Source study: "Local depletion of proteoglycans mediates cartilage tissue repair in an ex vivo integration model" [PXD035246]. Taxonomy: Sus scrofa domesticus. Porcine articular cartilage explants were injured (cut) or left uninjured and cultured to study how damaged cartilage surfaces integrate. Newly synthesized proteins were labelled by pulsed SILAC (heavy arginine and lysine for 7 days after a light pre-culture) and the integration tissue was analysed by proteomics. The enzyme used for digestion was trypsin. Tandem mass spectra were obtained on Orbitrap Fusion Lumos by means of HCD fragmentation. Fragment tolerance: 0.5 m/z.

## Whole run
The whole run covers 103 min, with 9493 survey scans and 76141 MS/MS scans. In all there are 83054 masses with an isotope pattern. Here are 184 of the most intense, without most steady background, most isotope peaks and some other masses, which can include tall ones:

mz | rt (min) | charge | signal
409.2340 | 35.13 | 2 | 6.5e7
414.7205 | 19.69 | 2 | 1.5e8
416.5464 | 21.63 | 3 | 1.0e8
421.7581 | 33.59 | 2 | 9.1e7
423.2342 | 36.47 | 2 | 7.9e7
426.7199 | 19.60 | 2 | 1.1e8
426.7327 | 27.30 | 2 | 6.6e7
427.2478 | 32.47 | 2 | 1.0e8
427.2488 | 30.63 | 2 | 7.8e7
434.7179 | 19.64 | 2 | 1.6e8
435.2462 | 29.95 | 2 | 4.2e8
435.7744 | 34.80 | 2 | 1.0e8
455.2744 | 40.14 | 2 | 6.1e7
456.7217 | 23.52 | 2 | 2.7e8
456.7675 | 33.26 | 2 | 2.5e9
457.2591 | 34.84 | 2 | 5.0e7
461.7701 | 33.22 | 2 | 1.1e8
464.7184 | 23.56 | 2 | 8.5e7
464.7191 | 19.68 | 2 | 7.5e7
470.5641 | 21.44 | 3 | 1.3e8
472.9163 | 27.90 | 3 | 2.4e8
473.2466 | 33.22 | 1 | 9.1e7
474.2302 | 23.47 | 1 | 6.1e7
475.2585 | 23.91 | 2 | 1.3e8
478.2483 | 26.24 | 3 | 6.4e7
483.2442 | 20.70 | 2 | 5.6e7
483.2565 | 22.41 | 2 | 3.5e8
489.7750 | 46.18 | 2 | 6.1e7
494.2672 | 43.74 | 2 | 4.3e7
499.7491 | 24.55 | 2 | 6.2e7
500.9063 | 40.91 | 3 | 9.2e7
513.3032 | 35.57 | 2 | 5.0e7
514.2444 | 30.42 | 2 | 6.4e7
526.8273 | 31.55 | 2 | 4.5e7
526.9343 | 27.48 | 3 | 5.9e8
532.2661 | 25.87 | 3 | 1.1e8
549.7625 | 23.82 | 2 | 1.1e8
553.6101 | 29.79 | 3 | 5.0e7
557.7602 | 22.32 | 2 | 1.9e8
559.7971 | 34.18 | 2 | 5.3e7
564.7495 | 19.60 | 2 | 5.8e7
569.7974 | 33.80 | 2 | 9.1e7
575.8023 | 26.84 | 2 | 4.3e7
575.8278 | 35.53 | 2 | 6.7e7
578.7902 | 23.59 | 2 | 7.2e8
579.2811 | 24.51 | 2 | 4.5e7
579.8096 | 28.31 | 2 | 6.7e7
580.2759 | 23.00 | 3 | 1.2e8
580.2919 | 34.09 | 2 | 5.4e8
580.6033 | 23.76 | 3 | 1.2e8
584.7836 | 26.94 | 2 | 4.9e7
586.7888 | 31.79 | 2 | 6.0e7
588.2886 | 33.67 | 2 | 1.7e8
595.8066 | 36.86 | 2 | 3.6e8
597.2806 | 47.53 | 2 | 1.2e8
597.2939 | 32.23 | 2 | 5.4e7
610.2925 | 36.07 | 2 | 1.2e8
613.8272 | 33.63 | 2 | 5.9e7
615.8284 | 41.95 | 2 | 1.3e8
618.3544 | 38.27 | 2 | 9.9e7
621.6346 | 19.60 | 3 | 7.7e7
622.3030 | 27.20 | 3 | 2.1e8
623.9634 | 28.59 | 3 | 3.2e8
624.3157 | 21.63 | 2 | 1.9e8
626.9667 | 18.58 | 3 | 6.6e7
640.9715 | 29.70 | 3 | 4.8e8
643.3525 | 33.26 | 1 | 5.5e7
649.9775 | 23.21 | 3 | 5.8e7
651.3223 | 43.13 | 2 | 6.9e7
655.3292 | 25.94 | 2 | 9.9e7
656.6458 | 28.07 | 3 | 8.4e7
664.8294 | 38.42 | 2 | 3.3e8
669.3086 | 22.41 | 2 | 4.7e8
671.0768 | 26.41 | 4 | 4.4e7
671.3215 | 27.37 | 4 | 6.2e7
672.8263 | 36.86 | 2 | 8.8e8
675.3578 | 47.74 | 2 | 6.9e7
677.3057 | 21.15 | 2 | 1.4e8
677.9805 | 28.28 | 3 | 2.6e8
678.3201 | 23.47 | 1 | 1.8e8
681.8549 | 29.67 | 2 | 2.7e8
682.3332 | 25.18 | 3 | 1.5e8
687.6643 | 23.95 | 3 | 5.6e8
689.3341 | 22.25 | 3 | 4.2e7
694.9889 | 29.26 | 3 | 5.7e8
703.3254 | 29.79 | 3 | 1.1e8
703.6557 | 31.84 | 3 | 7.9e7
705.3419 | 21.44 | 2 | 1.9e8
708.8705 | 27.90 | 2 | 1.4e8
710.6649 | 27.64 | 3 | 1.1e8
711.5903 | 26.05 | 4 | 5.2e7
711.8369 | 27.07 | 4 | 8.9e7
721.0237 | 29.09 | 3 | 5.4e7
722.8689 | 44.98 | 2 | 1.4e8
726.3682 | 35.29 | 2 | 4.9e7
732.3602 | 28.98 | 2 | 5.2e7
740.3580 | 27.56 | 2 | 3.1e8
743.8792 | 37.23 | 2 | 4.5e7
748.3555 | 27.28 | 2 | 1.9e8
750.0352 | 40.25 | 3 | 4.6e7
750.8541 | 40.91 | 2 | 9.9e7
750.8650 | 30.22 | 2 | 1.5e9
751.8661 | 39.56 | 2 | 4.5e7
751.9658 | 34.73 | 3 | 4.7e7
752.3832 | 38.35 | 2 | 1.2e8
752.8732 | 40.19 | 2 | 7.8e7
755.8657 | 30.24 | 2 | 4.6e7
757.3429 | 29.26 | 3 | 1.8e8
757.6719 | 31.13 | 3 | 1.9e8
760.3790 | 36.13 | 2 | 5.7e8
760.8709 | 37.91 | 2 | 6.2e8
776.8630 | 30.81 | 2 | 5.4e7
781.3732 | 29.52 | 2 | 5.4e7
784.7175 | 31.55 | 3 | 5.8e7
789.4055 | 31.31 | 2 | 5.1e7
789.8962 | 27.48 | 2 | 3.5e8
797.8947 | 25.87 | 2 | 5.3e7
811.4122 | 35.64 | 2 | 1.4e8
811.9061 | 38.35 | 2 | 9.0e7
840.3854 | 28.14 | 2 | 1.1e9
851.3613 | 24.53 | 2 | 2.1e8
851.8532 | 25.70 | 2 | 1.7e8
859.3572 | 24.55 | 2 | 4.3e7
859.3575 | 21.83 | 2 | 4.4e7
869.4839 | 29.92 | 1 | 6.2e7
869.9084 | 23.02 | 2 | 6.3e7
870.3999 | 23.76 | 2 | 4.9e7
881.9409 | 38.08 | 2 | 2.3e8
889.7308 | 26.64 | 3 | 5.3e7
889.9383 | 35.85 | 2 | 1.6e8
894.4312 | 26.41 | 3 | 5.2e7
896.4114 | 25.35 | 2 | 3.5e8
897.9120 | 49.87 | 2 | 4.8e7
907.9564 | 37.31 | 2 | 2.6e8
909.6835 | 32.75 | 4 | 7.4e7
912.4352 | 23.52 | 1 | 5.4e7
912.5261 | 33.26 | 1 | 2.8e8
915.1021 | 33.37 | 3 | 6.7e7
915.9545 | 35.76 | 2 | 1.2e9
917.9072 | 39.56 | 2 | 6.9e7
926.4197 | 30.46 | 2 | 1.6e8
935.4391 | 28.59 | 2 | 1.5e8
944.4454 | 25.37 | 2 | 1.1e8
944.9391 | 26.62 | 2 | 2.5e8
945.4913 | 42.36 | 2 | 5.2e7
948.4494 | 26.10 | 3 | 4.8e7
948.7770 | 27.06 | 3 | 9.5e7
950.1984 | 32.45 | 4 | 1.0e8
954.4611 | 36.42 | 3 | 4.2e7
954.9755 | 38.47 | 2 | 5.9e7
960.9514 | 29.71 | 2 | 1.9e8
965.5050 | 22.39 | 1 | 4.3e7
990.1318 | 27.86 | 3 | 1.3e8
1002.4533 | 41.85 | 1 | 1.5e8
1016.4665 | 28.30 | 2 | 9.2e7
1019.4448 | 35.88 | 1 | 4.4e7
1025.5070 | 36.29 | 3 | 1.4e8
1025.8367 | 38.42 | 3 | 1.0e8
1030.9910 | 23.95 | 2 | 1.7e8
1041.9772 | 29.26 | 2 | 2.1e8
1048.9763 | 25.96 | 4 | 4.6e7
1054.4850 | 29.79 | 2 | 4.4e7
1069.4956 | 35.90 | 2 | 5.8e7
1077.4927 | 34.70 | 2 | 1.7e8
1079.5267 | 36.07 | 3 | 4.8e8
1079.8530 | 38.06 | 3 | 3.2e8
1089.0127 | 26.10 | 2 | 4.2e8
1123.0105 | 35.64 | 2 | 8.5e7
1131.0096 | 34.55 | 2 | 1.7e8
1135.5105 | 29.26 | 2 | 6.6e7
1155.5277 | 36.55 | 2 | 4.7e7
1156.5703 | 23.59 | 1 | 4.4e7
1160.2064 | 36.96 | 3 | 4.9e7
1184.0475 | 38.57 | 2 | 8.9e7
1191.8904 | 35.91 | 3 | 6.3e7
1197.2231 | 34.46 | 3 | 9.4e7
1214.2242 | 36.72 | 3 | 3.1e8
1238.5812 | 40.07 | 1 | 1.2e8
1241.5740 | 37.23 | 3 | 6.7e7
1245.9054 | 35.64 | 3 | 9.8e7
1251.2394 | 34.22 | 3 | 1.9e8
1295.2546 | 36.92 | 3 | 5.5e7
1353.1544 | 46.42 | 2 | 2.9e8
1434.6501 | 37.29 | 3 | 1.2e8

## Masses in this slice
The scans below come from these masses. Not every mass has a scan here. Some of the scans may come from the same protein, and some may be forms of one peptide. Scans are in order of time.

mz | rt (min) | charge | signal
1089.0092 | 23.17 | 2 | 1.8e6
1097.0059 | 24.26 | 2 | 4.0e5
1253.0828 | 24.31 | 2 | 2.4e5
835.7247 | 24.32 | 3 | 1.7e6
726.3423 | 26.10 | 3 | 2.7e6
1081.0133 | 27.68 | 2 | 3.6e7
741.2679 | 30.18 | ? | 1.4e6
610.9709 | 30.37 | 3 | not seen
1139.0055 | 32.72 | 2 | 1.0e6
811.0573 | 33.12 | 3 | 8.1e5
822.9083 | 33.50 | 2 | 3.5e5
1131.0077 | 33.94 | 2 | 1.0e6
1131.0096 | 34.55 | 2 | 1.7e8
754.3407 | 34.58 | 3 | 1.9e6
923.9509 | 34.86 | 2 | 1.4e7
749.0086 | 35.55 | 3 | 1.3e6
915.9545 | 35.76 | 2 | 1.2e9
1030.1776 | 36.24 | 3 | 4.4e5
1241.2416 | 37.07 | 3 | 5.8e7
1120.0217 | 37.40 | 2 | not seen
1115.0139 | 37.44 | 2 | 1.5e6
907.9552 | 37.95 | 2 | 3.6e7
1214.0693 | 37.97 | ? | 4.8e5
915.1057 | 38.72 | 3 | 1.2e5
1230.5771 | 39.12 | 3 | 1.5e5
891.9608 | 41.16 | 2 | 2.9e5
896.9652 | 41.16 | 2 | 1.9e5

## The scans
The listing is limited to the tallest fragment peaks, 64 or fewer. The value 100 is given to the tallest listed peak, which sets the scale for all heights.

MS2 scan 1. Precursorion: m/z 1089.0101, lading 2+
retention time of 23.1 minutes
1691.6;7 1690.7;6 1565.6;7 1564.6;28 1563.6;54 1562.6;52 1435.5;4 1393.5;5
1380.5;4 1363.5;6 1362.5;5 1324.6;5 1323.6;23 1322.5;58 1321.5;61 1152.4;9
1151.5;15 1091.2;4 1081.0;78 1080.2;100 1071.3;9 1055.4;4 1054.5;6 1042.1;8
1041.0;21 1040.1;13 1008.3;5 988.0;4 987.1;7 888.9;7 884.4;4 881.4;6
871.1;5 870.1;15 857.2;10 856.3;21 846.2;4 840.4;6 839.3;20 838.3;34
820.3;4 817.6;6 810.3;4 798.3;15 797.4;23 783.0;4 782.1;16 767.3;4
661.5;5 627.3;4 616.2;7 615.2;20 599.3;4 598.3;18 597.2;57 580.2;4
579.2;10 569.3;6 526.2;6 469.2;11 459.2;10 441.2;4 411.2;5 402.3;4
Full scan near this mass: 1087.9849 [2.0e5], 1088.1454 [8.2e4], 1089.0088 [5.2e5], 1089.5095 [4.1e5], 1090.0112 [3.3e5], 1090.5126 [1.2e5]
Identified fragments:
y4+	402.3
y5+ +G	459.2
y7+ +PA	627.3
y9+ +P(ox)G	797.4
y10+ +S	884.4
y12+ +P(ox)G	1054.5
y13+ +P	1151.5
y15+ +P(ox)G	1321.5
y15++	661.5
y18+ +P(ox)GA	1562.6
y18++	782.1
y21++ +AGA	881.4
b8+	615.2
b11+ +P(ox)GA	856.3
b17+	1380.5
y5-H2O+	441.2
b6-H2O+	469.2
b7-H2O+	526.2
b8-H2O+	597.2
b10-H2O+	767.3
b11-H2O+	838.3
b13-H2O+	1008.3
b17-H2O+	1362.5
b17-NH3+	1363.5
parent-H2O++	1080.2
b8-H2O+ iso1	598.3
b8+ iso1	616.2
y9+ iso1	798.3
b11-H2O+ iso1	839.3
b11+ iso1	857.2
y12+ iso1	1055.4
y13+ iso1	1152.4
y15+ iso1	1322.5
y18+ iso1	1563.6
Best match: GETGAAGAP(ox)GAP(ox)GPP(ox)GSP(ox)GPAGPTGK
Estimated probability: 40%
Source protein: Collagen type II alpha 1 chain (COL2A1, A0A8D0WGK8), if the peptide is right

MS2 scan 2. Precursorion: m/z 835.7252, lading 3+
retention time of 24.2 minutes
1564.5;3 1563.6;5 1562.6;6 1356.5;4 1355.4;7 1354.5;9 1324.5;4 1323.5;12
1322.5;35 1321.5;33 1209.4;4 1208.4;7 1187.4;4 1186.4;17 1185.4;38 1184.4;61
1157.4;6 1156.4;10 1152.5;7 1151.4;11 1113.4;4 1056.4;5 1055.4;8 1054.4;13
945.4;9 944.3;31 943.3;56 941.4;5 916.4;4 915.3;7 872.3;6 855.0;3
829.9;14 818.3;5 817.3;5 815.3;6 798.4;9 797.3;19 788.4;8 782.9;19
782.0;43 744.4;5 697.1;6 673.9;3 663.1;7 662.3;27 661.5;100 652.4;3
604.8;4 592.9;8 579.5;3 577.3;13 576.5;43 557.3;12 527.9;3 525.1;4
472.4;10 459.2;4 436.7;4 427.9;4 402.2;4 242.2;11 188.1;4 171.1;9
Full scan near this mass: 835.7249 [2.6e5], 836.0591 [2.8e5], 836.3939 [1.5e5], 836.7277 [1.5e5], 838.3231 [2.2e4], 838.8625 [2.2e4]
Identified fragments:
y4+	402.2
y5+ +G	459.2
y9+	797.3
y11+ +GS	941.4
y12+ +P(ox)	1054.4
y12++	527.9
y13+ +P	1151.4
y13++	576.5
y14+ +G	1208.4
y14++	604.8
y15+ +P(ox)	1321.5
y15++	661.5
y18+ +P(ox)GA	1562.6
y18++	782.0
y19++ +A	817.3
b9+	815.3
b10++ +G	436.7
b11+ +A	943.3
b11++	472.4
b13+ +P(ox)G	1113.4
b13++	557.3
b14+ +A	1184.4
b14++	592.9
b16+ +P(ox)G	1354.5
b20++	855.0
y15-H2O++	652.4
a11+	915.3
a14+	1156.4
parent-H2O+++	829.9
y9+ iso1	798.4
b11+ iso1	944.3
y12+ iso1	1055.4
y13+ iso1	1152.5
b14+ iso1	1185.4
y14+ iso1	1209.4
b16+ iso1	1355.4
y18+ iso1	1563.6
Best match: GDRGETGAAGAP(ox)GAP(ox)GPP(ox)GSP(ox)GPAGPTGK
Estimated probability: 70%
Source protein: Collagen type II alpha 1 chain (COL2A1, A0A8D0WGK8), if the peptide is right

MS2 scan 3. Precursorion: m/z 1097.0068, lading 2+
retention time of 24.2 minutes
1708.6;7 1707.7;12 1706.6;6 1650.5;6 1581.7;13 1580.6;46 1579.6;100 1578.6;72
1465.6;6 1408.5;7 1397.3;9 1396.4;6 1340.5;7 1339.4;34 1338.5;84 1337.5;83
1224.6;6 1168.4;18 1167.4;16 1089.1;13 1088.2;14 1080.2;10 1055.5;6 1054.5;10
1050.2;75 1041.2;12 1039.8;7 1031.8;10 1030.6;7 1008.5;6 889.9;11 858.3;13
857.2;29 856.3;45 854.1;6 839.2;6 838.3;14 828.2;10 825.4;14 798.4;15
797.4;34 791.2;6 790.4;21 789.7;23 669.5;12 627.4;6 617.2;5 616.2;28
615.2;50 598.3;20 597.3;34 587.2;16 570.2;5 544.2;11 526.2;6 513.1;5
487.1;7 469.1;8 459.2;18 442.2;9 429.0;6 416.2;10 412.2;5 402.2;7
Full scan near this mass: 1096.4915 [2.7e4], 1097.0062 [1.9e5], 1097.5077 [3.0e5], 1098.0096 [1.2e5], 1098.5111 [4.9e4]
Identified fragments:
y4+	402.2
y5+ +G	459.2
y7+ +PA	627.4
y9+ +P(ox)G	797.4
y12+ +P(ox)GS	1054.5
y13+ +P(ox)	1167.4
y15+ +P(ox)G	1337.5
y15++	669.5
y16+ +A	1408.5
y17+ +G	1465.6
y18+ +P(ox)	1578.6
y18++	789.7
y19++ +A	825.4
y20++ +G	854.1
b5+	416.2
b6+ +A	487.1
b7+ +G	544.2
b8+ +A	615.2
b11+ +P(ox)GA	856.3
b17+	1396.4
y5-NH3+	442.2
y6-NH3+	513.1
b6-H2O+	469.1
b7-H2O+	526.2
b8-H2O+	597.3
b11-H2O+	838.3
b13-H2O+	1008.5
a8+	587.2
a11+	828.2
parent-H2O++	1088.2
y9+ iso1	798.4
b11-H2O+ iso1	839.2
b11+ iso1	857.2
y12+ iso1	1055.5
y15+ iso1	1338.5
Best match: GETGAAGAP(ox)GAP(ox)GP(ox)P(ox)GSP(ox)GPAGPTGK
Estimated probability: 75%
Source protein: Collagen type II alpha 1 chain (COL2A1, A0A8D0WGK8), if the peptide is right

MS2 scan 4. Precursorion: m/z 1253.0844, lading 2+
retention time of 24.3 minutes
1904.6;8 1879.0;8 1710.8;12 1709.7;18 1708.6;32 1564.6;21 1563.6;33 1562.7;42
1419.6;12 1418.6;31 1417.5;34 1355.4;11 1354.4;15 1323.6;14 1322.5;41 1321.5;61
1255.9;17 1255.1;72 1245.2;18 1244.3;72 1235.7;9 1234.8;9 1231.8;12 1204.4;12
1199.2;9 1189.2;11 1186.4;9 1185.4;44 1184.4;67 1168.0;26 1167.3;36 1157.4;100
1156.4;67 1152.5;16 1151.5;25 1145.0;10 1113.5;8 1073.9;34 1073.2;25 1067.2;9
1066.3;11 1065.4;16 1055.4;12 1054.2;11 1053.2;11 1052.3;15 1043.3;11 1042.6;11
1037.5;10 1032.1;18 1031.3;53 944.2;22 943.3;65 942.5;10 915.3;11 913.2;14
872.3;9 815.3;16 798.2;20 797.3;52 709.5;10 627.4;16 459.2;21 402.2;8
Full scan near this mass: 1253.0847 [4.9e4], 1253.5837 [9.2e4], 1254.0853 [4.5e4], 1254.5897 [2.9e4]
Identified fragments:
y4+	402.2
y5+ +G	459.2
y7+ +PA	627.4
y9+ +P(ox)G	797.3
y13+	1151.5
y15+ +P(ox)G	1321.5
y18+ +P(ox)GA	1562.7
y27++	1167.3
b9+	815.3
b10+ +G	872.3
b11+ +A	943.3
b14+ +P(ox)GA	1184.4
b16+ +P(ox)G	1354.4
b20+	1708.6
b25++	1052.3
y12-NH3+	1037.5
a11+	915.3
parent-H2O++	1244.3
b11+ iso1	944.2
y13+ iso1	1152.5
b14+ iso1	1185.4
y15+ iso1	1322.5
b16+ iso1	1355.4
y18+ iso1	1563.6
b20+ iso1	1709.7
Best match: GDRGETGAAGAP(ox)GAP(ox)GPP(ox)GSP(ox)GPAGPTGK
Estimated probability: 40%
Source protein: Collagen type II alpha 1 chain (COL2A1, A0A8D0WGK8), if the peptide is right

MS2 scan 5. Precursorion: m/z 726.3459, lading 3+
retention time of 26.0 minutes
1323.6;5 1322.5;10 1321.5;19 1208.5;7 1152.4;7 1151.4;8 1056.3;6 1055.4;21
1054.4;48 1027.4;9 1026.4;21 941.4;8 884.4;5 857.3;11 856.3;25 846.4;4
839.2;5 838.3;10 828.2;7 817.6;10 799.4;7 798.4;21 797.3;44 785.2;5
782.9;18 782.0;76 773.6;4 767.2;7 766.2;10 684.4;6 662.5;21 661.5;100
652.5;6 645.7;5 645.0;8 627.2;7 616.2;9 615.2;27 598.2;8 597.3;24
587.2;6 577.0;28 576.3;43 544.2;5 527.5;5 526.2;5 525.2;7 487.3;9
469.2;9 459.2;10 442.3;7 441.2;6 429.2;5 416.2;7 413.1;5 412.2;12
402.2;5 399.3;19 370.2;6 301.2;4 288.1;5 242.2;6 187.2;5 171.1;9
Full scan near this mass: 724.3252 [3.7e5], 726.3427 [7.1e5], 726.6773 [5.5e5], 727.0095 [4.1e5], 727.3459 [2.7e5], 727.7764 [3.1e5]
Identified fragments:
y4+	402.2
y5+ +G	459.2
y7+ +PA	627.2
y8+ +G	684.4
y9+ +P(ox)	797.3
y9++	399.3
y10+ +S	884.4
y11+ +G	941.4
y12+ +P(ox)	1054.4
y13+ +P	1151.4
y13++	576.3
y14+ +G	1208.5
y15+ +P(ox)	1321.5
y15++	661.5
y18++ +P(ox)GA	782.0
y19++ +A	817.6
b5+	416.2
b7+ +AG	544.2
b8+ +A	615.2
b10+ +P(ox)G	785.2
b11+ +A	856.3
b13+ +P(ox)G	1026.4
y5-H2O+	441.2
b6-H2O+	469.2
b8-H2O+	597.3
b11-H2O+	838.3
a8+	587.2
b8-H2O+ iso1	598.2
b8+ iso1	616.2
y9+ iso1	798.4
b11-H2O+ iso1	839.2
b11+ iso1	857.3
b13+ iso1	1027.4
y12+ iso1	1055.4
y13+ iso1	1152.4
y15+ iso1	1322.5
Best match: GETGAAGAP(ox)GAP(ox)GPP(ox)GSP(ox)GPAGPTGK
Estimated probability: 40%
Source protein: Collagen type II alpha 1 chain (COL2A1, A0A8D0WGK8), if the peptide is right

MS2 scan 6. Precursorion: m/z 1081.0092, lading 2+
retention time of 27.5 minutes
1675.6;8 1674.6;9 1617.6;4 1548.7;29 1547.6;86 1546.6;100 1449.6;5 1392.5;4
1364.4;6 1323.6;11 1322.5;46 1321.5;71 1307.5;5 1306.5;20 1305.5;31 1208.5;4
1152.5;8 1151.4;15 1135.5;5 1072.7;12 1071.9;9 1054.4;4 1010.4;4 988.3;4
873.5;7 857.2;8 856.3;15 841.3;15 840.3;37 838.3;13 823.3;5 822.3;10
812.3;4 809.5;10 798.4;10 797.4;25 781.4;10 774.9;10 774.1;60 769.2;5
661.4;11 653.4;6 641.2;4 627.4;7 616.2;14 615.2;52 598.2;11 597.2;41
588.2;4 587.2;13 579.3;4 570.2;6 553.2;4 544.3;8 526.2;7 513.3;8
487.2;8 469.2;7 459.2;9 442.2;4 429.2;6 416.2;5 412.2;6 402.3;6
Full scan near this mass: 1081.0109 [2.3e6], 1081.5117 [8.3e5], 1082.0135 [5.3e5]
Identified fragments:
y4+	402.3
y5+ +G	459.2
y7+ +PA	627.4
y9+ +P(ox)G	797.4
y12+ +P(ox)GS	1054.4
y13+ +P	1151.4
y14+ +G	1208.5
y15+ +P(ox)	1321.5
y15++	661.4
y16+ +A	1392.5
y18+ +PG	1546.6
y18++	774.1
y19+ +A	1617.6
y19++	809.5
y20+ +G	1674.6
y20++	838.3
y21++ +A	873.5
b5+	416.2
b6+ +A	487.2
b7+ +G	544.3
b8+ +A	615.2
b10+ +PG	769.2
b11+ +A	840.3
b13+ +P(ox)G	1010.4
b17+	1364.4
y5-NH3+	442.2
y6-NH3+	513.3
b6-H2O+	469.2
b7-H2O+	526.2
b8-H2O+	597.2
b11-H2O+	822.3
a8+	587.2
a11+	812.3
parent-H2O++	1071.9
b8-H2O+ iso1	598.2
b8+ iso1	616.2
y9+ iso1	798.4
b11-H2O+ iso1	823.3
b11+ iso1	841.3
y13+ iso1	1152.5
y15+ iso1	1322.5
y18+ iso1	1547.6
y20+ iso1	1675.6
Best match: GETGAAGAPGAP(ox)GPP(ox)GSP(ox)GPAGPTGK
Estimated probability: 70%
Source protein: Collagen type II alpha 1 chain (COL2A1, A0A8D0WGK8), if the peptide is right

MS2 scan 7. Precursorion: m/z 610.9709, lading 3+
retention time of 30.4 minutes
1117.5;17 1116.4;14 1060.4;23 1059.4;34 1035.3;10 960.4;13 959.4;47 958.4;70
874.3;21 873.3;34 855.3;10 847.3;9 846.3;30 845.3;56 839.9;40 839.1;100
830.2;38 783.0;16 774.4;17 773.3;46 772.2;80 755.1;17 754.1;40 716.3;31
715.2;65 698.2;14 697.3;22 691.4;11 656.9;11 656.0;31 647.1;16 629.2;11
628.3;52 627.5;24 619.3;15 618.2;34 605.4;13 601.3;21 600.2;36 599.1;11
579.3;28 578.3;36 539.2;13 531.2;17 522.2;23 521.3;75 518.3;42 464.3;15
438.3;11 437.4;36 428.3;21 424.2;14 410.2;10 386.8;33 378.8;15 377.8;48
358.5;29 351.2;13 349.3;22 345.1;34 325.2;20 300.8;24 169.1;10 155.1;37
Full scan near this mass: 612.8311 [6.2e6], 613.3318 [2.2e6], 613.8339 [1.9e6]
Identified fragments:
y3+ +P(ox)GR	345.1
y5+ +GE	531.2
y6+ +S	618.2
y7+ +P	715.2
y8+ +G	772.2
y8++	386.8
y9+ +T	873.3
y9++	437.4
y13++	627.5
y14++ +G	656.0
y16++ +PV	754.1
y18++ +P(ox)G	839.1
b2+ +GP	155.1
b4+ +P(ox)G	325.2
b7+ +PVG	578.3
b10+ +PP(ox)G	845.3
b11+ +L	958.4
b12+ +T	1059.4
b13+ +G	1116.4
y7-H2O+	697.3
y9-H2O+	855.3
b6+ or b12-H2O++	521.3
y6+ iso1	619.3
y7+ iso1	716.3
y8+ iso1	773.3
b10+ iso1	846.3
y9+ iso1	874.3
b11+ iso1	959.4
b12+ iso1	1060.4
Best match: GPP(ox)GPVGPP(ox)GLTGPSGEP(ox)GR
Estimated probability: 65%
Also possible: GPP(ox)GPVGP(ox)PGLTGPSGEP(ox)GR, 5%
Source protein: Collagen type II alpha 1 chain (COL2A1, A0A8D0WGK8), if the peptide is right

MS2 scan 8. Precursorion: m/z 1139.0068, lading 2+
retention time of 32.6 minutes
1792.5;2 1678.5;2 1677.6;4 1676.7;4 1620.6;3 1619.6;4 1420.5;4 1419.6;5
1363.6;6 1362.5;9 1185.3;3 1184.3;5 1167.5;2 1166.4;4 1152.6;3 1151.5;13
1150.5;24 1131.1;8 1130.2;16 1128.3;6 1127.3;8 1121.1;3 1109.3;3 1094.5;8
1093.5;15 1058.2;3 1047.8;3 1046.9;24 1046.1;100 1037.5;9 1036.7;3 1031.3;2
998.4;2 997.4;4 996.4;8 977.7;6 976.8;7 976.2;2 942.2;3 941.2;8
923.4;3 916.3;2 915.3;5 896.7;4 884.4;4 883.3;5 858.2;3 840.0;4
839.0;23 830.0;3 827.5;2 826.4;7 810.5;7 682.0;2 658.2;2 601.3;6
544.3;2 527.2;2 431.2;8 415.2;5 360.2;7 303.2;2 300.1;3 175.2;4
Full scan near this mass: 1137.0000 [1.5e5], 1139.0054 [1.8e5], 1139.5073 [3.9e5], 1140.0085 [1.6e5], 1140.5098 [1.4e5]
Identified fragments:
y2+ +QR	303.2
y3+ +G	360.2
y4+ +A	431.2
y5+ +L	544.3
y6+ +G	601.3
y8+ +PQ	826.4
y9+ +G	883.3
y10+ +P(ox)	996.4
y11+ +P	1093.5
y12+ +G	1150.5
y14+ +PD	1362.5
y15+ +G	1419.6
y17+ +P(ox)S	1619.6
y17++	810.5
y18++ +G	839.0
y22++	1046.1
b3+ +GEP(ox)	300.1
b7+	658.2
b9+ +P(ox)S	858.2
b10+ +G	915.3
b12+ +PD	1127.3
b13+ +G	1184.3
y5-NH3+	527.2
b12-H2O+	1109.3
b13-H2O+	1166.4
parent-H2O++	1130.2
y8+ iso1	827.5
b10+ iso1	916.3
y10+ iso1	997.4
y11+ iso1	1094.5
b12+ iso1	1128.3
y12+ iso1	1151.5
b13-H2O+ iso1	1167.5
b13+ iso1	1185.3
y14+ iso1	1363.6
y15+ iso1	1420.5
y17+ iso1	1620.6
Best match: GEP(ox)GEDGP(ox)SGPDGPP(ox)GPQGLAGQR
Estimated probability: 70%
Source protein: Collagen type II alpha 1 chain (COL2A1, A0A8D0WGK8), if the peptide is right

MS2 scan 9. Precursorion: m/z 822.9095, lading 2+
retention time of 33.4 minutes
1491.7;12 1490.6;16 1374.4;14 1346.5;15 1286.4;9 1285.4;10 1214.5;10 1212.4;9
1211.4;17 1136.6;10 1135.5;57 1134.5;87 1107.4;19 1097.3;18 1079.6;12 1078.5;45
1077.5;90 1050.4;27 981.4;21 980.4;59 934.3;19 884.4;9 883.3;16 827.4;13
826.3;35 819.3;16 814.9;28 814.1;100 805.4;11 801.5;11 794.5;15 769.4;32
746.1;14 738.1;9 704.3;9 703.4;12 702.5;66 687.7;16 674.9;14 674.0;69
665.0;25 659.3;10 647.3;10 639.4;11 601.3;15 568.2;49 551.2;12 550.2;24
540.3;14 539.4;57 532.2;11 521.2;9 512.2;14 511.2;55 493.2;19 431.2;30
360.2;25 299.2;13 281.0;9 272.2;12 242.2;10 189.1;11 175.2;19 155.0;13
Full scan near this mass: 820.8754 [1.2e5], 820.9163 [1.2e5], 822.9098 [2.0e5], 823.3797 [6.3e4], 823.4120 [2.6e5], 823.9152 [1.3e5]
Identified fragments:
y1+ +R	175.2
y3+ +GQ	360.2
y4+ +A	431.2
y6+ +GL	601.3
y8+ +PQ	826.3
y9+ +G	883.3
y10+ +P	980.4
y11+ +P	1077.5
y11++	539.4
y12+ +G	1134.5
y14+ +PD	1346.5
y14++	674.0
y15++ +G	702.5
y16+ +S	1490.6
y16++	746.1
y17++ +P	794.5
b2+ +GP	155.0
b3+ +S	242.2
b4+ +G	299.2
b6+ +PD	511.2
b7+ +G	568.2
b10+ +PPG	819.3
b14+	1214.5
b15+ +A	1285.4
b4-H2O+	281.0
b6-H2O+	493.2
b7-H2O+	550.2
b8-H2O+	647.3
parent-H2O++	814.1
b6+ iso1	512.2
y8+ iso1	827.4
y9+ iso1	884.4
y10+ iso1	981.4
y11+ iso1	1078.5
y12+ iso1	1135.5
b15+ iso1	1286.4
y16+ iso1	1491.7
Best match: GPSGPDGPPGPQGLAGQR
Estimated probability: 99%
Source protein: Collagen type II alpha 1 chain (COL2A1, A0A8D0WGK8)

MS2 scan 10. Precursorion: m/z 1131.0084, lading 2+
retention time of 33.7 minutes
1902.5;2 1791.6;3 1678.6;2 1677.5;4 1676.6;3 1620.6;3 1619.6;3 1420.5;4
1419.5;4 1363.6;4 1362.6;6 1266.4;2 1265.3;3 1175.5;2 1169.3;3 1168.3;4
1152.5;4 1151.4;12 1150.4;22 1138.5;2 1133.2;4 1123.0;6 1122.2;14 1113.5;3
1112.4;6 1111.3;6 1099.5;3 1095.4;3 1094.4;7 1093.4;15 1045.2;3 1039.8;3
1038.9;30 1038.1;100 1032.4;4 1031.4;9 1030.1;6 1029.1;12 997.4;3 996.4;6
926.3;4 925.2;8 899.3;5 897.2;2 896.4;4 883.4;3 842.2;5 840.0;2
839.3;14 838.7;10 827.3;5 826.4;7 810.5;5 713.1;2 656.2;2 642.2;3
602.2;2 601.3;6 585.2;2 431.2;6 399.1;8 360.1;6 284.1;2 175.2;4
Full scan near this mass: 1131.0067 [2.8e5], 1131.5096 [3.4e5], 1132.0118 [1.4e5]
Identified fragments: no assignments
Best match: unidentified

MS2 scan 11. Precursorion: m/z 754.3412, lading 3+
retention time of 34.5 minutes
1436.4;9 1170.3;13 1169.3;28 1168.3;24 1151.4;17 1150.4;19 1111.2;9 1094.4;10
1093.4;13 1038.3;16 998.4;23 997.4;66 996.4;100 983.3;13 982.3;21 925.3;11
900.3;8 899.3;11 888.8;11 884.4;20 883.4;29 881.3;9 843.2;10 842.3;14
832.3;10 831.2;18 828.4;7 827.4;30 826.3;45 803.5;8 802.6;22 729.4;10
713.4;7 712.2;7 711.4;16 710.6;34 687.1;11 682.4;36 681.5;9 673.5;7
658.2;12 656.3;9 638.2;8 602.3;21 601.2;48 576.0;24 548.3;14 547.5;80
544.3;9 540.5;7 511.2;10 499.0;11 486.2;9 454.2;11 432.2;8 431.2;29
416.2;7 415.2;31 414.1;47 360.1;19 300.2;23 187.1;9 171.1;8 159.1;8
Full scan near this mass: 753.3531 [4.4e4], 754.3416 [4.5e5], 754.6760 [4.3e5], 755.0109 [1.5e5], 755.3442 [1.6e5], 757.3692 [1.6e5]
Identified fragments: no assignments
Best match: unidentified

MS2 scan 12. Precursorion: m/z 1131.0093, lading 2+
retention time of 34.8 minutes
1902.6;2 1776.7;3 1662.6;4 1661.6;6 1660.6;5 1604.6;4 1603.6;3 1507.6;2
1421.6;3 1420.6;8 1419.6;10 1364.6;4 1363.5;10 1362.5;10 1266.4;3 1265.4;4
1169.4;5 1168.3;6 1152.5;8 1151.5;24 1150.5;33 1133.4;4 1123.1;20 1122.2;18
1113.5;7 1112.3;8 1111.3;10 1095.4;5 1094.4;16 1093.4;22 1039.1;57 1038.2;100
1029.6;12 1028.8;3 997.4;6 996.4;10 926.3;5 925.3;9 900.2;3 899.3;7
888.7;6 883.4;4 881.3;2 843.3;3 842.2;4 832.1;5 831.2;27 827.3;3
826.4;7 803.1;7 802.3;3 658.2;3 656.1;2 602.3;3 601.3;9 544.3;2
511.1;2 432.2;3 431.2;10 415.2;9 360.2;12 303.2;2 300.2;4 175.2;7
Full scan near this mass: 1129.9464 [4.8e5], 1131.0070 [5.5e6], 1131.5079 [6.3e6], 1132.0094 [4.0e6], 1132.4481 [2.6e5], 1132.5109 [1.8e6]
Identified fragments: no assignments
Best match: no peptide assigned

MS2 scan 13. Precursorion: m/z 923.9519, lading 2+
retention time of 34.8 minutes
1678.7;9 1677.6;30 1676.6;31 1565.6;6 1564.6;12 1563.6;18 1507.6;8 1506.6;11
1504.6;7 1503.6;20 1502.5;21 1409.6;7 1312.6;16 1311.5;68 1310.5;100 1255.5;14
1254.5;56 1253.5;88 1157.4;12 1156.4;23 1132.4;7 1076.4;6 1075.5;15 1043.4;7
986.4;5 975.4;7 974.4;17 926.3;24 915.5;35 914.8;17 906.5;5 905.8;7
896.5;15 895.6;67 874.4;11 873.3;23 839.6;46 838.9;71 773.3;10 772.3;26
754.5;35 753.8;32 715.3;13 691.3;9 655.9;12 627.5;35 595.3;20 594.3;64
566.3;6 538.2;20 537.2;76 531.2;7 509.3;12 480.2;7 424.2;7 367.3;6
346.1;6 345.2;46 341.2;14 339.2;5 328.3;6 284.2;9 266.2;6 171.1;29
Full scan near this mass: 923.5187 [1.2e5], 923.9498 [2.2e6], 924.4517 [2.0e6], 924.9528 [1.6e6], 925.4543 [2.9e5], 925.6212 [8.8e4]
Identified fragments:
y3+ +P(ox)GR	345.2
y5+ +GE	531.2
y7+ +PS	715.3
y8+ +G	772.3
y9+ +T	873.3
y10+ +L	986.4
y11+ +G	1043.4
y12+ +P(ox)	1156.4
y13+ +P	1253.5
y13++	627.5
y14+ +G	1310.5
y14++	655.9
y15+ +V	1409.6
y16+ +P	1506.6
y16++	753.8
y17+ +G	1563.6
y18+ +P(ox)	1676.6
y18++	838.9
y19++ +P(ox)	895.6
b2+ +GP(ox)	171.1
b3+ +P(ox)	284.2
b4+ +G	341.2
b6+ +PV	537.2
b7+ +G	594.3
b8+ +P	691.3
b11+ +P(ox)GL	974.4
b12+ +T	1075.5
b13+ +G	1132.4
b17+	1502.5
y3-NH3+	328.3
b3-H2O+	266.2
a6+	509.3
a7+	566.3
parent-H2O++	914.8
b6+ iso1	538.2
b7+ iso1	595.3
y8+ iso1	773.3
y9+ iso1	874.4
b11+ iso1	975.4
b12+ iso1	1076.4
y12+ iso1	1157.4
y13+ iso1	1254.5
y14+ iso1	1311.5
b17+ iso1	1503.6
y16+ iso1	1507.6
y17+ iso1	1564.6
y18+ iso1	1677.6
Best match: GP(ox)P(ox)GPVGPP(ox)GLTGPSGEP(ox)GR
Estimated probability: 75%
Source protein: Collagen type II alpha 1 chain (COL2A1, A0A8D0WGK8), if the peptide is right

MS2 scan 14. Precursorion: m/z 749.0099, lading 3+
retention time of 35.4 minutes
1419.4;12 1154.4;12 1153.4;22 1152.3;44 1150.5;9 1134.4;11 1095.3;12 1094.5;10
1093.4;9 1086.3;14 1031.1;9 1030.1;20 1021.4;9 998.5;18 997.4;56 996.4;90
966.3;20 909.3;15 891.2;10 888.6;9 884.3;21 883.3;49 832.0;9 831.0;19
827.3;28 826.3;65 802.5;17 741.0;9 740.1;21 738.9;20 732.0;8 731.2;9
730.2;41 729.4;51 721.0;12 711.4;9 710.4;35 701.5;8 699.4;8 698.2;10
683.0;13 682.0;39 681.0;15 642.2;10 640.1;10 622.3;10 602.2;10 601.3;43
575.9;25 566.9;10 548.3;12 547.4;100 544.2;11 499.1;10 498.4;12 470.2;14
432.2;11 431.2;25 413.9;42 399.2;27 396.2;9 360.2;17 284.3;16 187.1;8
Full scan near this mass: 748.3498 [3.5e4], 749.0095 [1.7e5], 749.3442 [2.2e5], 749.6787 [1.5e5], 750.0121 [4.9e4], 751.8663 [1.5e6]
Relative to scan 9, this peptide measures about 600.20 Da heavier. The peaks in common include that scan's y3+, y4+ and y6+. Shifted by that mass, divided by the ion's charge: scan 9's b10+ to 1419.4 (b16+ here), y17++ to 1094.5 (y23++ here).
Identified fragments:
y3+ +GQR	360.2
y4+ +A	431.2
y5+ +L	544.2
y6+ +G	601.3
y7+ +Q	729.4
y10+ +P(ox)GP	996.4
y11+ +P	1093.4
y11++	547.4
y12+ +G	1150.5
y12++	575.9
y17++	802.5
y18++ +G	831.0
y19++ +D	888.6
y22++ +PGE	1030.1
y23++ +E	1094.5
b2+ +GE	187.1
b5+ +PGE	470.2
b7+ +DG	642.2
b12+	1095.3
b13+ +G	1152.3
b16+ +PP(ox)G	1419.4
y8++ or b9++	413.9
y14++ or b15++	682.0
y15++ or b16++	710.4
y8+ or b9+	826.3
y9+ or b10+	883.3
y6+ iso1	602.2
y10+ iso1	997.4
b13+ iso1	1153.4
Best match: GEPGEDGPSGPDGPP(ox)GPQGLAGQR
Estimated probability: 75%
Source protein: Collagen type II alpha 1 chain (COL2A1, A0A8D0WGK8), if the peptide is right

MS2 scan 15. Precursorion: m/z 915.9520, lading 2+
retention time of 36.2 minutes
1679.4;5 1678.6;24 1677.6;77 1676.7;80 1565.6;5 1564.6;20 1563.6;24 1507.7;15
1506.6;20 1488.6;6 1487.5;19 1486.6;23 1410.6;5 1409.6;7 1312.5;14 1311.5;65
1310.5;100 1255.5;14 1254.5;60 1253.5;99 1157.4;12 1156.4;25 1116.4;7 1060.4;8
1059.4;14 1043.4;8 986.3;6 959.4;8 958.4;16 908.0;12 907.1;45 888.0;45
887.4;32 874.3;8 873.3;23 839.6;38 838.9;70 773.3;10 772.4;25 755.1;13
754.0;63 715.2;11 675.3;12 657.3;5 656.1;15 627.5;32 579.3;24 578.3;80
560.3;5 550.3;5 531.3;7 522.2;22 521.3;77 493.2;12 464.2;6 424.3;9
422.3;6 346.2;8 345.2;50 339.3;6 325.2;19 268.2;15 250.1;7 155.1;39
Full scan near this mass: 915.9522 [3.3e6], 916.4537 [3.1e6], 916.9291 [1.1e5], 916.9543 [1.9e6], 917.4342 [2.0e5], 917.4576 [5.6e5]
Identified fragments:
y3+ +P(ox)GR	345.2
y5+ +GE	531.3
y7+ +PS	715.2
y8+ +G	772.4
y9+ +T	873.3
y10+ +L	986.3
y11+ +G	1043.4
y12+ +P(ox)	1156.4
y13+ +P	1253.5
y13++	627.5
y14+ +G	1310.5
y14++	656.1
y15+ +V	1409.6
y16+ +P	1506.6
y16++	754.0
y17+ +G	1563.6
y18+ +P(ox)	1676.7
y18++	838.9
y19++ +P	887.4
b2+ +GP	155.1
b3+ +P(ox)	268.2
b4+ +G	325.2
b5+ +P	422.3
b6+ +V	521.3
b7+ +G	578.3
b8+ +P	675.3
b11+ +P(ox)GL	958.4
b12+ +T	1059.4
b13+ +G	1116.4
b17+	1486.6
b3-H2O+	250.1
b7-H2O+	560.3
a6+	493.2
a7+	550.3
parent-H2O++	907.1
b6+ iso1	522.2
b7+ iso1	579.3
y8+ iso1	773.3
y9+ iso1	874.3
b11+ iso1	959.4
b12+ iso1	1060.4
y12+ iso1	1157.4
y13+ iso1	1254.5
y14+ iso1	1311.5
y15+ iso1	1410.6
b17+ iso1	1487.5
y16+ iso1	1507.7
y17+ iso1	1564.6
y18+ iso1	1677.6
Best match: GPP(ox)GPVGPP(ox)GLTGPSGEP(ox)GR
Estimated probability: 75%
Source protein: Collagen type II alpha 1 chain (COL2A1, A0A8D0WGK8), if the peptide is right

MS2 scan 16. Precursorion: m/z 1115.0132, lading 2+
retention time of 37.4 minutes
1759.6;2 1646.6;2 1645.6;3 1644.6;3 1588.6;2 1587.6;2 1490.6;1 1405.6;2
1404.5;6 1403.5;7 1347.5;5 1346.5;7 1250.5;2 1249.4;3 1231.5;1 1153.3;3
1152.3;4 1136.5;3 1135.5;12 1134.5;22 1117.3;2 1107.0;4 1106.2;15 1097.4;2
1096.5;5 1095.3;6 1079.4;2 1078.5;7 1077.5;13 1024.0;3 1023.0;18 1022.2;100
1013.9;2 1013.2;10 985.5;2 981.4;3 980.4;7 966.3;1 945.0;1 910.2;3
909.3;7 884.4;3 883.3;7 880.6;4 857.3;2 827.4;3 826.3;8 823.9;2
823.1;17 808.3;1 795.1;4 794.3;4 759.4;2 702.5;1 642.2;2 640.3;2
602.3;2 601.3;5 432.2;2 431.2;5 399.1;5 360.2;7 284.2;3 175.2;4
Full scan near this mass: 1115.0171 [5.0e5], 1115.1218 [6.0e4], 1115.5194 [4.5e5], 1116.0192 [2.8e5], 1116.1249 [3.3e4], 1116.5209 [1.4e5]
Compared with scan 9, the neutral mass is about 584.21 Da heavier. Recurring here: that scan's y1+, y3+, y4+, y6+, y11+, y12+ and y17++. Shifted by that mass: scan 9's b6+ to 1095.3 (b12+ here), b7+ to 1152.3 (b13+ here).
Identified fragments:
y1+ +R	175.2
y3+ +GQ	360.2
y4+ +A	431.2
y6+ +GL	601.3
y11+	1077.5
y12+ +G	1134.5
y17+	1587.6
y17++	794.3
y18+ +G	1644.6
y18++	823.1
y19++ +D	880.6
y22++ +PGE	1022.2
b3+ +GEP	284.2
b7+	642.2
b12+	1095.3
b13+ +G	1152.3
y22-H2O++	1013.2
parent-H2O++	1106.2
y4+ iso1	432.2
y6+ iso1	602.3
y11+ iso1	1078.5
b12+ iso1	1096.5
y12+ iso1	1135.5
b13+ iso1	1153.3
y17+ iso1	1588.6
y18+ iso1	1645.6
Best match: GEPGEDGPSGPDGPPGPQGLAGQR
Estimated probability: 99%
Source protein: Collagen type II alpha 1 chain (COL2A1, A0A8D0WGK8)

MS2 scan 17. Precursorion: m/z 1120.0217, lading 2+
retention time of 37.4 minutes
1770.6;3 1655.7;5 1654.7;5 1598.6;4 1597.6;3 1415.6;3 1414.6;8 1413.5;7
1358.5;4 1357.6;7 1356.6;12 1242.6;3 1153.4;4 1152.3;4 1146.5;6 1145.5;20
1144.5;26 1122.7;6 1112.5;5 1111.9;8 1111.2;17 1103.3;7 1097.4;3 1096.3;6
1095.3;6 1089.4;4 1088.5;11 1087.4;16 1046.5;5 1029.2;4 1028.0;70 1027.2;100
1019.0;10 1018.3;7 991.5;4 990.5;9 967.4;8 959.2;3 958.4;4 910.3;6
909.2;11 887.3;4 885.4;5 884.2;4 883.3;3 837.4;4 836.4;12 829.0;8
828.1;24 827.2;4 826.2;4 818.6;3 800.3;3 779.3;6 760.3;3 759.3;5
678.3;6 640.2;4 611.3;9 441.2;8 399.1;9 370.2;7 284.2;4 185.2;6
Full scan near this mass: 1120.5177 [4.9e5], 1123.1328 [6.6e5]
Compared with scan 16, this peptide measures about 10.02 Da heavier. Shared peaks include scan 16's b3+, b12+ and b13+. Moved by the same mass: that scan's y3+ to 370.2, y4+ to 441.2, y6+ to 611.3, y11+ to 1087.4, y12+ to 1144.5.
Identified fragments:
y3+ +GQR(+10)	370.2
y4+ +A	441.2
y6+ +GL	611.3
y8+ +PQ	836.4
y10+ +PG	990.5
y11+ +P	1087.4
y12+ +G	1144.5
y14+ +PD	1356.6
y15+ +G	1413.5
y17+ +PS	1597.6
y18+ +G	1654.7
y18++	828.1
y19++ +D	885.4
y22++ +PGE	1027.2
b3+ +GEP	284.2
b9+	826.2
b10+ +G	883.3
b12+ +PD	1095.3
b13+ +G	1152.3
y13-NH3+	1242.6
a20+	1770.6
parent-H2O++	1111.2
y8+ iso1	837.4
y10+ iso1	991.5
y11+ iso1	1088.5
y12+ iso1	1145.5
y14+ iso1	1357.6
y15+ iso1	1414.6
y17+ iso1	1598.6
y18+ iso1	1655.7
Best match: GEPGEDGPSGPDGPPGPQGLAGQR(+10)
Estimated probability: 99%
Source protein: Collagen type II alpha 1 chain (COL2A1, A0A8D0WGK8)

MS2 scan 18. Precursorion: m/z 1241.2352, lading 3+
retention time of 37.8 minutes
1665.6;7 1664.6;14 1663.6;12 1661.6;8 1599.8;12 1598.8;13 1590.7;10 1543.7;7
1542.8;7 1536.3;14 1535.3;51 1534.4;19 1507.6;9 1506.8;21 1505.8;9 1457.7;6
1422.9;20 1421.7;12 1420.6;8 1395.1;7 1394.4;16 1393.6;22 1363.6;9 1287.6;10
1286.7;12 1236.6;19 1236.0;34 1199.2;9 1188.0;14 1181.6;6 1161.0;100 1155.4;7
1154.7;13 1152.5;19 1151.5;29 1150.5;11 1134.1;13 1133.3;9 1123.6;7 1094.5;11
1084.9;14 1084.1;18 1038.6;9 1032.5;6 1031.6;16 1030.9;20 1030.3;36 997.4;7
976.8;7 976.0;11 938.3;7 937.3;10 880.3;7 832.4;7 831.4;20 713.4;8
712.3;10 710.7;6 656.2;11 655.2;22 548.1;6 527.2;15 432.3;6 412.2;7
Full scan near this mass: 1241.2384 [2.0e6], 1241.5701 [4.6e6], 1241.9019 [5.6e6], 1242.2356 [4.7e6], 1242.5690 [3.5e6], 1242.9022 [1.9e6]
Identified fragments:
y12+	1150.5
y16+	1506.8
y22++	1030.3
y23++ +E	1094.5
y29++	1393.6
y30++ +G	1421.7
y32++ +PA	1505.8
y33++ +G	1534.4
b6+	527.2
b7+ +Q	655.2
b8+ +G	712.3
b10+ +PA	880.3
b11+ +G	937.3
b18+	1663.6
b22++	1031.6
b28++	1286.7
b30++ +GP	1363.6
b31++ +P(ox)	1420.6
b7+ iso1	656.2
b11+ iso1	938.3
y16+ iso1	1507.6
b18+ iso1	1664.6
Best match: AGDP(ox)GLQGPAGP(ox)P(ox)GEKGEPGEDGPSGPDGPP(ox)GPQGLAGQR
Estimated probability: 25%
Source protein: Collagen type II alpha 1 chain (COL2A1, A0A8D0WGK8), if the peptide is right

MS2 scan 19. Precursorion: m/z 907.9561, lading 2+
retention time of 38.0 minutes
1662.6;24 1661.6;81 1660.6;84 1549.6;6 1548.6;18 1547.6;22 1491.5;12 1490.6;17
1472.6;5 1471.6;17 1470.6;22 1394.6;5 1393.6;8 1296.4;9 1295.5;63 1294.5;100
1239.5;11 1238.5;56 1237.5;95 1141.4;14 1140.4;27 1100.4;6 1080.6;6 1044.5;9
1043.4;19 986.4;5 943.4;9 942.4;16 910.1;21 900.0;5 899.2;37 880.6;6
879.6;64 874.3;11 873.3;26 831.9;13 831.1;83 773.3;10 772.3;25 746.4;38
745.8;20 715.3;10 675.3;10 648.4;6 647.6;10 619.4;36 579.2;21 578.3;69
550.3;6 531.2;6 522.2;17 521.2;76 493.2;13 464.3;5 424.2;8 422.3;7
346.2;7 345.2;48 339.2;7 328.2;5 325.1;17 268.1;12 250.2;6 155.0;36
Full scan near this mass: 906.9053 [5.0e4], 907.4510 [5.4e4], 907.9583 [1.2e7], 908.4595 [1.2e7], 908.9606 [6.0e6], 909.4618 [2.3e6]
Identified fragments:
y3+ +P(ox)GR	345.2
y5+ +GE	531.2
y7+ +PS	715.3
y9+ +TG	873.3
y10+ +L	986.4
y12+ +PG	1140.4
y13+ +P	1237.5
y13++	619.4
y14+ +G	1294.5
y14++	647.6
y15+ +V	1393.6
y16+ +P	1490.6
y16++	746.4
y17+ +G	1547.6
y18+ +P(ox)	1660.6
y18++	831.1
y19++ +P	879.6
b2+ +GP	155.0
b3+ +P(ox)	268.1
b4+ +G	325.1
b5+ +P	422.3
b6+ +V	521.2
b7+ +G	578.3
b8+ +P	675.3
b11+ +PGL	942.4
b13+ +TG	1100.4
b17+	1470.6
y3-NH3+	328.2
b3-H2O+	250.2
a6+	493.2
a7+	550.3
y8+ or b9+	772.3
y11+ or b12+	1043.4
parent-H2O++	899.2
b6+ iso1	522.2
b7+ iso1	579.2
y9+ iso1	874.3
b11+ iso1	943.4
y12+ iso1	1141.4
y13+ iso1	1238.5
y14+ iso1	1295.5
y15+ iso1	1394.6
b17+ iso1	1471.6
y16+ iso1	1491.5
y17+ iso1	1548.6
y18+ iso1	1661.6
Best match: GPP(ox)GPVGPPGLTGPSGEP(ox)GR
Estimated probability: 75%
Source protein: Collagen type II alpha 1 chain (COL2A1, A0A8D0WGK8), if the peptide is right

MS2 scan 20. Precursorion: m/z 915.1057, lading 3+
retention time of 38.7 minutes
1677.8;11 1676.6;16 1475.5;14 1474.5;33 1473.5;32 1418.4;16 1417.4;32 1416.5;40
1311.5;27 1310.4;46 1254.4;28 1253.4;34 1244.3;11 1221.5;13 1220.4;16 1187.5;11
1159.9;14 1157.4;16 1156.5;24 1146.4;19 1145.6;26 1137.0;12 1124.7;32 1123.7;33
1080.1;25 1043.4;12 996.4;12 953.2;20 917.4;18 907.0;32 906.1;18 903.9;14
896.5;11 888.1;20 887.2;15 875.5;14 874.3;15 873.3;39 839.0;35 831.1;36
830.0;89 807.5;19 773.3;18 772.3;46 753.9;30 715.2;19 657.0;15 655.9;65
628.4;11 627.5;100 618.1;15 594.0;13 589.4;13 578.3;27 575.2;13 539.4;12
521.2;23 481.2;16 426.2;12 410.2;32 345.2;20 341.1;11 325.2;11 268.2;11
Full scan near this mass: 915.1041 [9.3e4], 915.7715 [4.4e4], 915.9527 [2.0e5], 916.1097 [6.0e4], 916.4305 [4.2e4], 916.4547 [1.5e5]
Identified fragments:
y3+ +P(ox)GR	345.2
y6+ +SGE	618.1
y7+ +P	715.2
y8+ +G	772.3
y9+ +T	873.3
y11+ +GL	1043.4
y12+ +P(ox)	1156.5
y13+ +P	1253.4
y13++	627.5
y14+ +G	1310.4
y14++	655.9
y16++ +PV	753.9
y18+ +P(ox)G	1676.6
y18++	839.0
y19++ +P	887.2
y23++	1080.1
y24++ +S	1123.7
y26++ +GA	1187.5
y27++ +P(ox)	1244.3
y20-H2O++	907.0
b6-NH3+	481.2
b14-NH3+	1220.4
y27+++ or y18-H2O++	830.0
y8+ iso1	773.3
y9+ iso1	874.3
y12+ iso1	1157.4
b14-NH3+ iso1	1221.5
y13+ iso1	1254.4
y14+ iso1	1311.5
y18+ iso1	1677.8
Best match: QGAP(ox)GASGDRGPP(ox)GPVGPP(ox)GLTGPSGEP(ox)GR
Estimated probability: 70%
Source protein: Collagen type II alpha 1 chain (COL2A1, A0A8D0WGK8), if the peptide is right

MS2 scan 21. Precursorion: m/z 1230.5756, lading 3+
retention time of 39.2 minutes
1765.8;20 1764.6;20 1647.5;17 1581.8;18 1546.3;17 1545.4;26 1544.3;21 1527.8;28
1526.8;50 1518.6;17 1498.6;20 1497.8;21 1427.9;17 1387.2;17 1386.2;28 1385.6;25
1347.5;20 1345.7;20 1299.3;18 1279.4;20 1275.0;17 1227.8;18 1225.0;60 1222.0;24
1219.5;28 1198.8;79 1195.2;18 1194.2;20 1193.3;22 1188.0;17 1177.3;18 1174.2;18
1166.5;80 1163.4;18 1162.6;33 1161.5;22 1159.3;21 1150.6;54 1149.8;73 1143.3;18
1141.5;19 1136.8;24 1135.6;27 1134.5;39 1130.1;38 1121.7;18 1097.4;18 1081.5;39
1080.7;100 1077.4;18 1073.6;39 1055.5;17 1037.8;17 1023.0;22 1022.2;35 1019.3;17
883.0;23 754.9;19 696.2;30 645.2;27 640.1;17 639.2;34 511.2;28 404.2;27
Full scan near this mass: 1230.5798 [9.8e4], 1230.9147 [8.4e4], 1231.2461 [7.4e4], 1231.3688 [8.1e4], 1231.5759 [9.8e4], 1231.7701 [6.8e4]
Identified fragments: no assignments
Best match: no reliable match

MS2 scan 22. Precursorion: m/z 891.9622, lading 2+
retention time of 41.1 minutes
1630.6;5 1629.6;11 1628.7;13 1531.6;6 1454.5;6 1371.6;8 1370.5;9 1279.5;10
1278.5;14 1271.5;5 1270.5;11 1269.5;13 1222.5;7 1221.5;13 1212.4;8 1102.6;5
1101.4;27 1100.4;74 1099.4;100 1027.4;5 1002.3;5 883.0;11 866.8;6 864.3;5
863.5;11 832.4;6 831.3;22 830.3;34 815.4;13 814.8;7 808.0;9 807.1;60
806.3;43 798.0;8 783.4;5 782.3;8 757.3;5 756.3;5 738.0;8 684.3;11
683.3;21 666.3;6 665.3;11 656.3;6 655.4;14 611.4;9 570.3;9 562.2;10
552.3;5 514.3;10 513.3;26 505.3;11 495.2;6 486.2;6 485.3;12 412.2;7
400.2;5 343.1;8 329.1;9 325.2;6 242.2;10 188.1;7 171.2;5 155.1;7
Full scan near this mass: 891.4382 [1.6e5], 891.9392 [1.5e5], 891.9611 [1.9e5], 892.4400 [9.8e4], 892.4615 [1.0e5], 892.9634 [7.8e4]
Identified fragments:
y3+ +PGR	329.1
y13+	1221.5
y13++	611.4
y14+ +G	1278.5
y16++ +PV	738.0
y17+ +G	1531.6
y18+ +P	1628.7
y18++	815.4
y19++ +P	863.5
b2+ +GP	155.1
b6+	505.3
b7+ +G	562.2
b17+	1454.5
parent-H2O++	883.0
y13+ iso1	1222.5
y14+ iso1	1279.5
y18+ iso1	1629.6
Best match: GPPGPVGPPGLTGPSGEPGR
Estimated probability: 99%
Source protein: Collagen type II alpha 1 chain (COL2A1, A0A8D0WGK8)

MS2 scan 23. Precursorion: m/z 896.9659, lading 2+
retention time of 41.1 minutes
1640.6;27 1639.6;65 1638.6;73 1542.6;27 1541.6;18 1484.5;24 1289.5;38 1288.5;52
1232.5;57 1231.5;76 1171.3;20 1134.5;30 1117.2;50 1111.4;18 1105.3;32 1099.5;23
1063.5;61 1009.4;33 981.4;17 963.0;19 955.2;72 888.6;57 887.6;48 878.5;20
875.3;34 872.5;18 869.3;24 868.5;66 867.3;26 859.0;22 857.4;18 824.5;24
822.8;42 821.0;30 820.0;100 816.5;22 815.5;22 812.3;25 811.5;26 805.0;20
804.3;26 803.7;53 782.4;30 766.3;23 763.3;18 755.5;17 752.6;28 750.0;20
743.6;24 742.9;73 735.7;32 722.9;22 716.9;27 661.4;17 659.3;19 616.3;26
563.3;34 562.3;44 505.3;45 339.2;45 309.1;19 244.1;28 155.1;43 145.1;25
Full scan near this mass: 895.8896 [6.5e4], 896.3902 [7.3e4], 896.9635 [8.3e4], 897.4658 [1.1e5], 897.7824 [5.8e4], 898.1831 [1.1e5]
Relative to scan 22, this peptide measures about 10.01 Da heavier. The peaks in common include that scan's b2+, b6+ and b7+. Shifted by that mass, divided by the ion's charge: scan 22's y3+ to 339.2, y13+ to 1231.5, y13++ to 616.3, y14+ to 1288.5, y16++ to 742.9.
Identified fragments:
y3+ +PGR(+10)	339.2
y8+	766.3
y9+ +T	867.3
y12+ +PGL	1134.5
y13+ +P	1231.5
y13++	616.3
y14+ +G	1288.5
y16++ +PV	742.9
y17+ +G	1541.6
y18+ +P	1638.6
y18++	820.0
y19++ +P	868.5
b2+ +GP	155.1
b4+ +PG	309.1
b6+ +PV	505.3
b7+ +G	562.3
b8+ +P	659.3
parent-H2O++	887.6
y13+ iso1	1232.5
y14+ iso1	1289.5
y18+ iso1	1639.6
Best match: GPPGPVGPPGLTGPSGEPGR(+10)
Estimated probability: 99%
Source protein: Collagen type II alpha 1 chain (COL2A1, A0A8D0WGK8)

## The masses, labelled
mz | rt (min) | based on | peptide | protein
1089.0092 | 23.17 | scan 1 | GETGAAGAP(ox)GAP(ox)GPP(ox)GSP(ox)GPAGPTGK (only a guess) | COL2A1, if the peptide is right
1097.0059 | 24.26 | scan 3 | GETGAAGAP(ox)GAP(ox)GP(ox)P(ox)GSP(ox)GPAGPTGK (uncertain) | COL2A1, if the peptide is right
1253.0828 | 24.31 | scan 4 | GDRGETGAAGAP(ox)GAP(ox)GPP(ox)GSP(ox)GPAGPTGK (only a guess) | COL2A1, if the peptide is right
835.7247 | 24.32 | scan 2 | GDRGETGAAGAP(ox)GAP(ox)GPP(ox)GSP(ox)GPAGPTGK (uncertain) | COL2A1, if the peptide is right
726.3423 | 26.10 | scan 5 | GETGAAGAP(ox)GAP(ox)GPP(ox)GSP(ox)GPAGPTGK (only a guess) | COL2A1, if the peptide is right
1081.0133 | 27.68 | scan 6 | GETGAAGAPGAP(ox)GPP(ox)GSP(ox)GPAGPTGK (uncertain) | COL2A1, if the peptide is right
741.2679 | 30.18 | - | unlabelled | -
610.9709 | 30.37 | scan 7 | GPP(ox)GPVGPP(ox)GLTGPSGEP(ox)GR (uncertain) | COL2A1, if the peptide is right
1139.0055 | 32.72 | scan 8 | GEP(ox)GEDGP(ox)SGPDGPP(ox)GPQGLAGQR (uncertain) | COL2A1, if the peptide is right
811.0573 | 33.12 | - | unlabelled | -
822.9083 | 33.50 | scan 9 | GPSGPDGPPGPQGLAGQR | COL2A1
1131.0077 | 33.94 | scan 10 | unlabelled | -
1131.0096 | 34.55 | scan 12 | unlabelled | -
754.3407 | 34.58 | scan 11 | unlabelled | -
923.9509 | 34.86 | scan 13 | GP(ox)P(ox)GPVGPP(ox)GLTGPSGEP(ox)GR (uncertain) | COL2A1, if the peptide is right
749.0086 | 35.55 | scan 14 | GEPGEDGPSGPDGPP(ox)GPQGLAGQR (uncertain) | COL2A1, if the peptide is right
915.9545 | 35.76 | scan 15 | GPP(ox)GPVGPP(ox)GLTGPSGEP(ox)GR (uncertain) | COL2A1, if the peptide is right
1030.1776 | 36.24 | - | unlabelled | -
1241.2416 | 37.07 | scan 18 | AGDP(ox)GLQGPAGP(ox)P(ox)GEKGEPGEDGPSGPDGPP(ox)GPQGLAGQR (only a guess) | COL2A1, if the peptide is right
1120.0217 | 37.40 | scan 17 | GEPGEDGPSGPDGPPGPQGLAGQR(+10) | COL2A1
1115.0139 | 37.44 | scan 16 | GEPGEDGPSGPDGPPGPQGLAGQR | COL2A1
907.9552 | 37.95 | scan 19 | GPP(ox)GPVGPPGLTGPSGEP(ox)GR (uncertain) | COL2A1, if the peptide is right
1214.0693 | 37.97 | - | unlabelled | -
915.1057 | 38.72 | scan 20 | QGAP(ox)GASGDRGPP(ox)GPVGPP(ox)GLTGPSGEP(ox)GR (uncertain) | COL2A1, if the peptide is right
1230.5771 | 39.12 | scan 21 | unlabelled | -
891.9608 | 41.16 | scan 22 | GPPGPVGPPGLTGPSGEPGR | COL2A1
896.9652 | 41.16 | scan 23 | GPPGPVGPPGLTGPSGEPGR(+10) | COL2A1

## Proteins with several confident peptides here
- Scans 9, 16, 17, 22 and 23: 3 peptides of Collagen type II alpha 1 chain (COL2A1, A0A8D0WGK8). These scans cover residues 957-980 and 1017-1036 of its 1487 residues. Scans 1, 2, 3, 4, 5, 6, 7, 8, 13, 14, 15, 18, 19 and 20 may belong here too.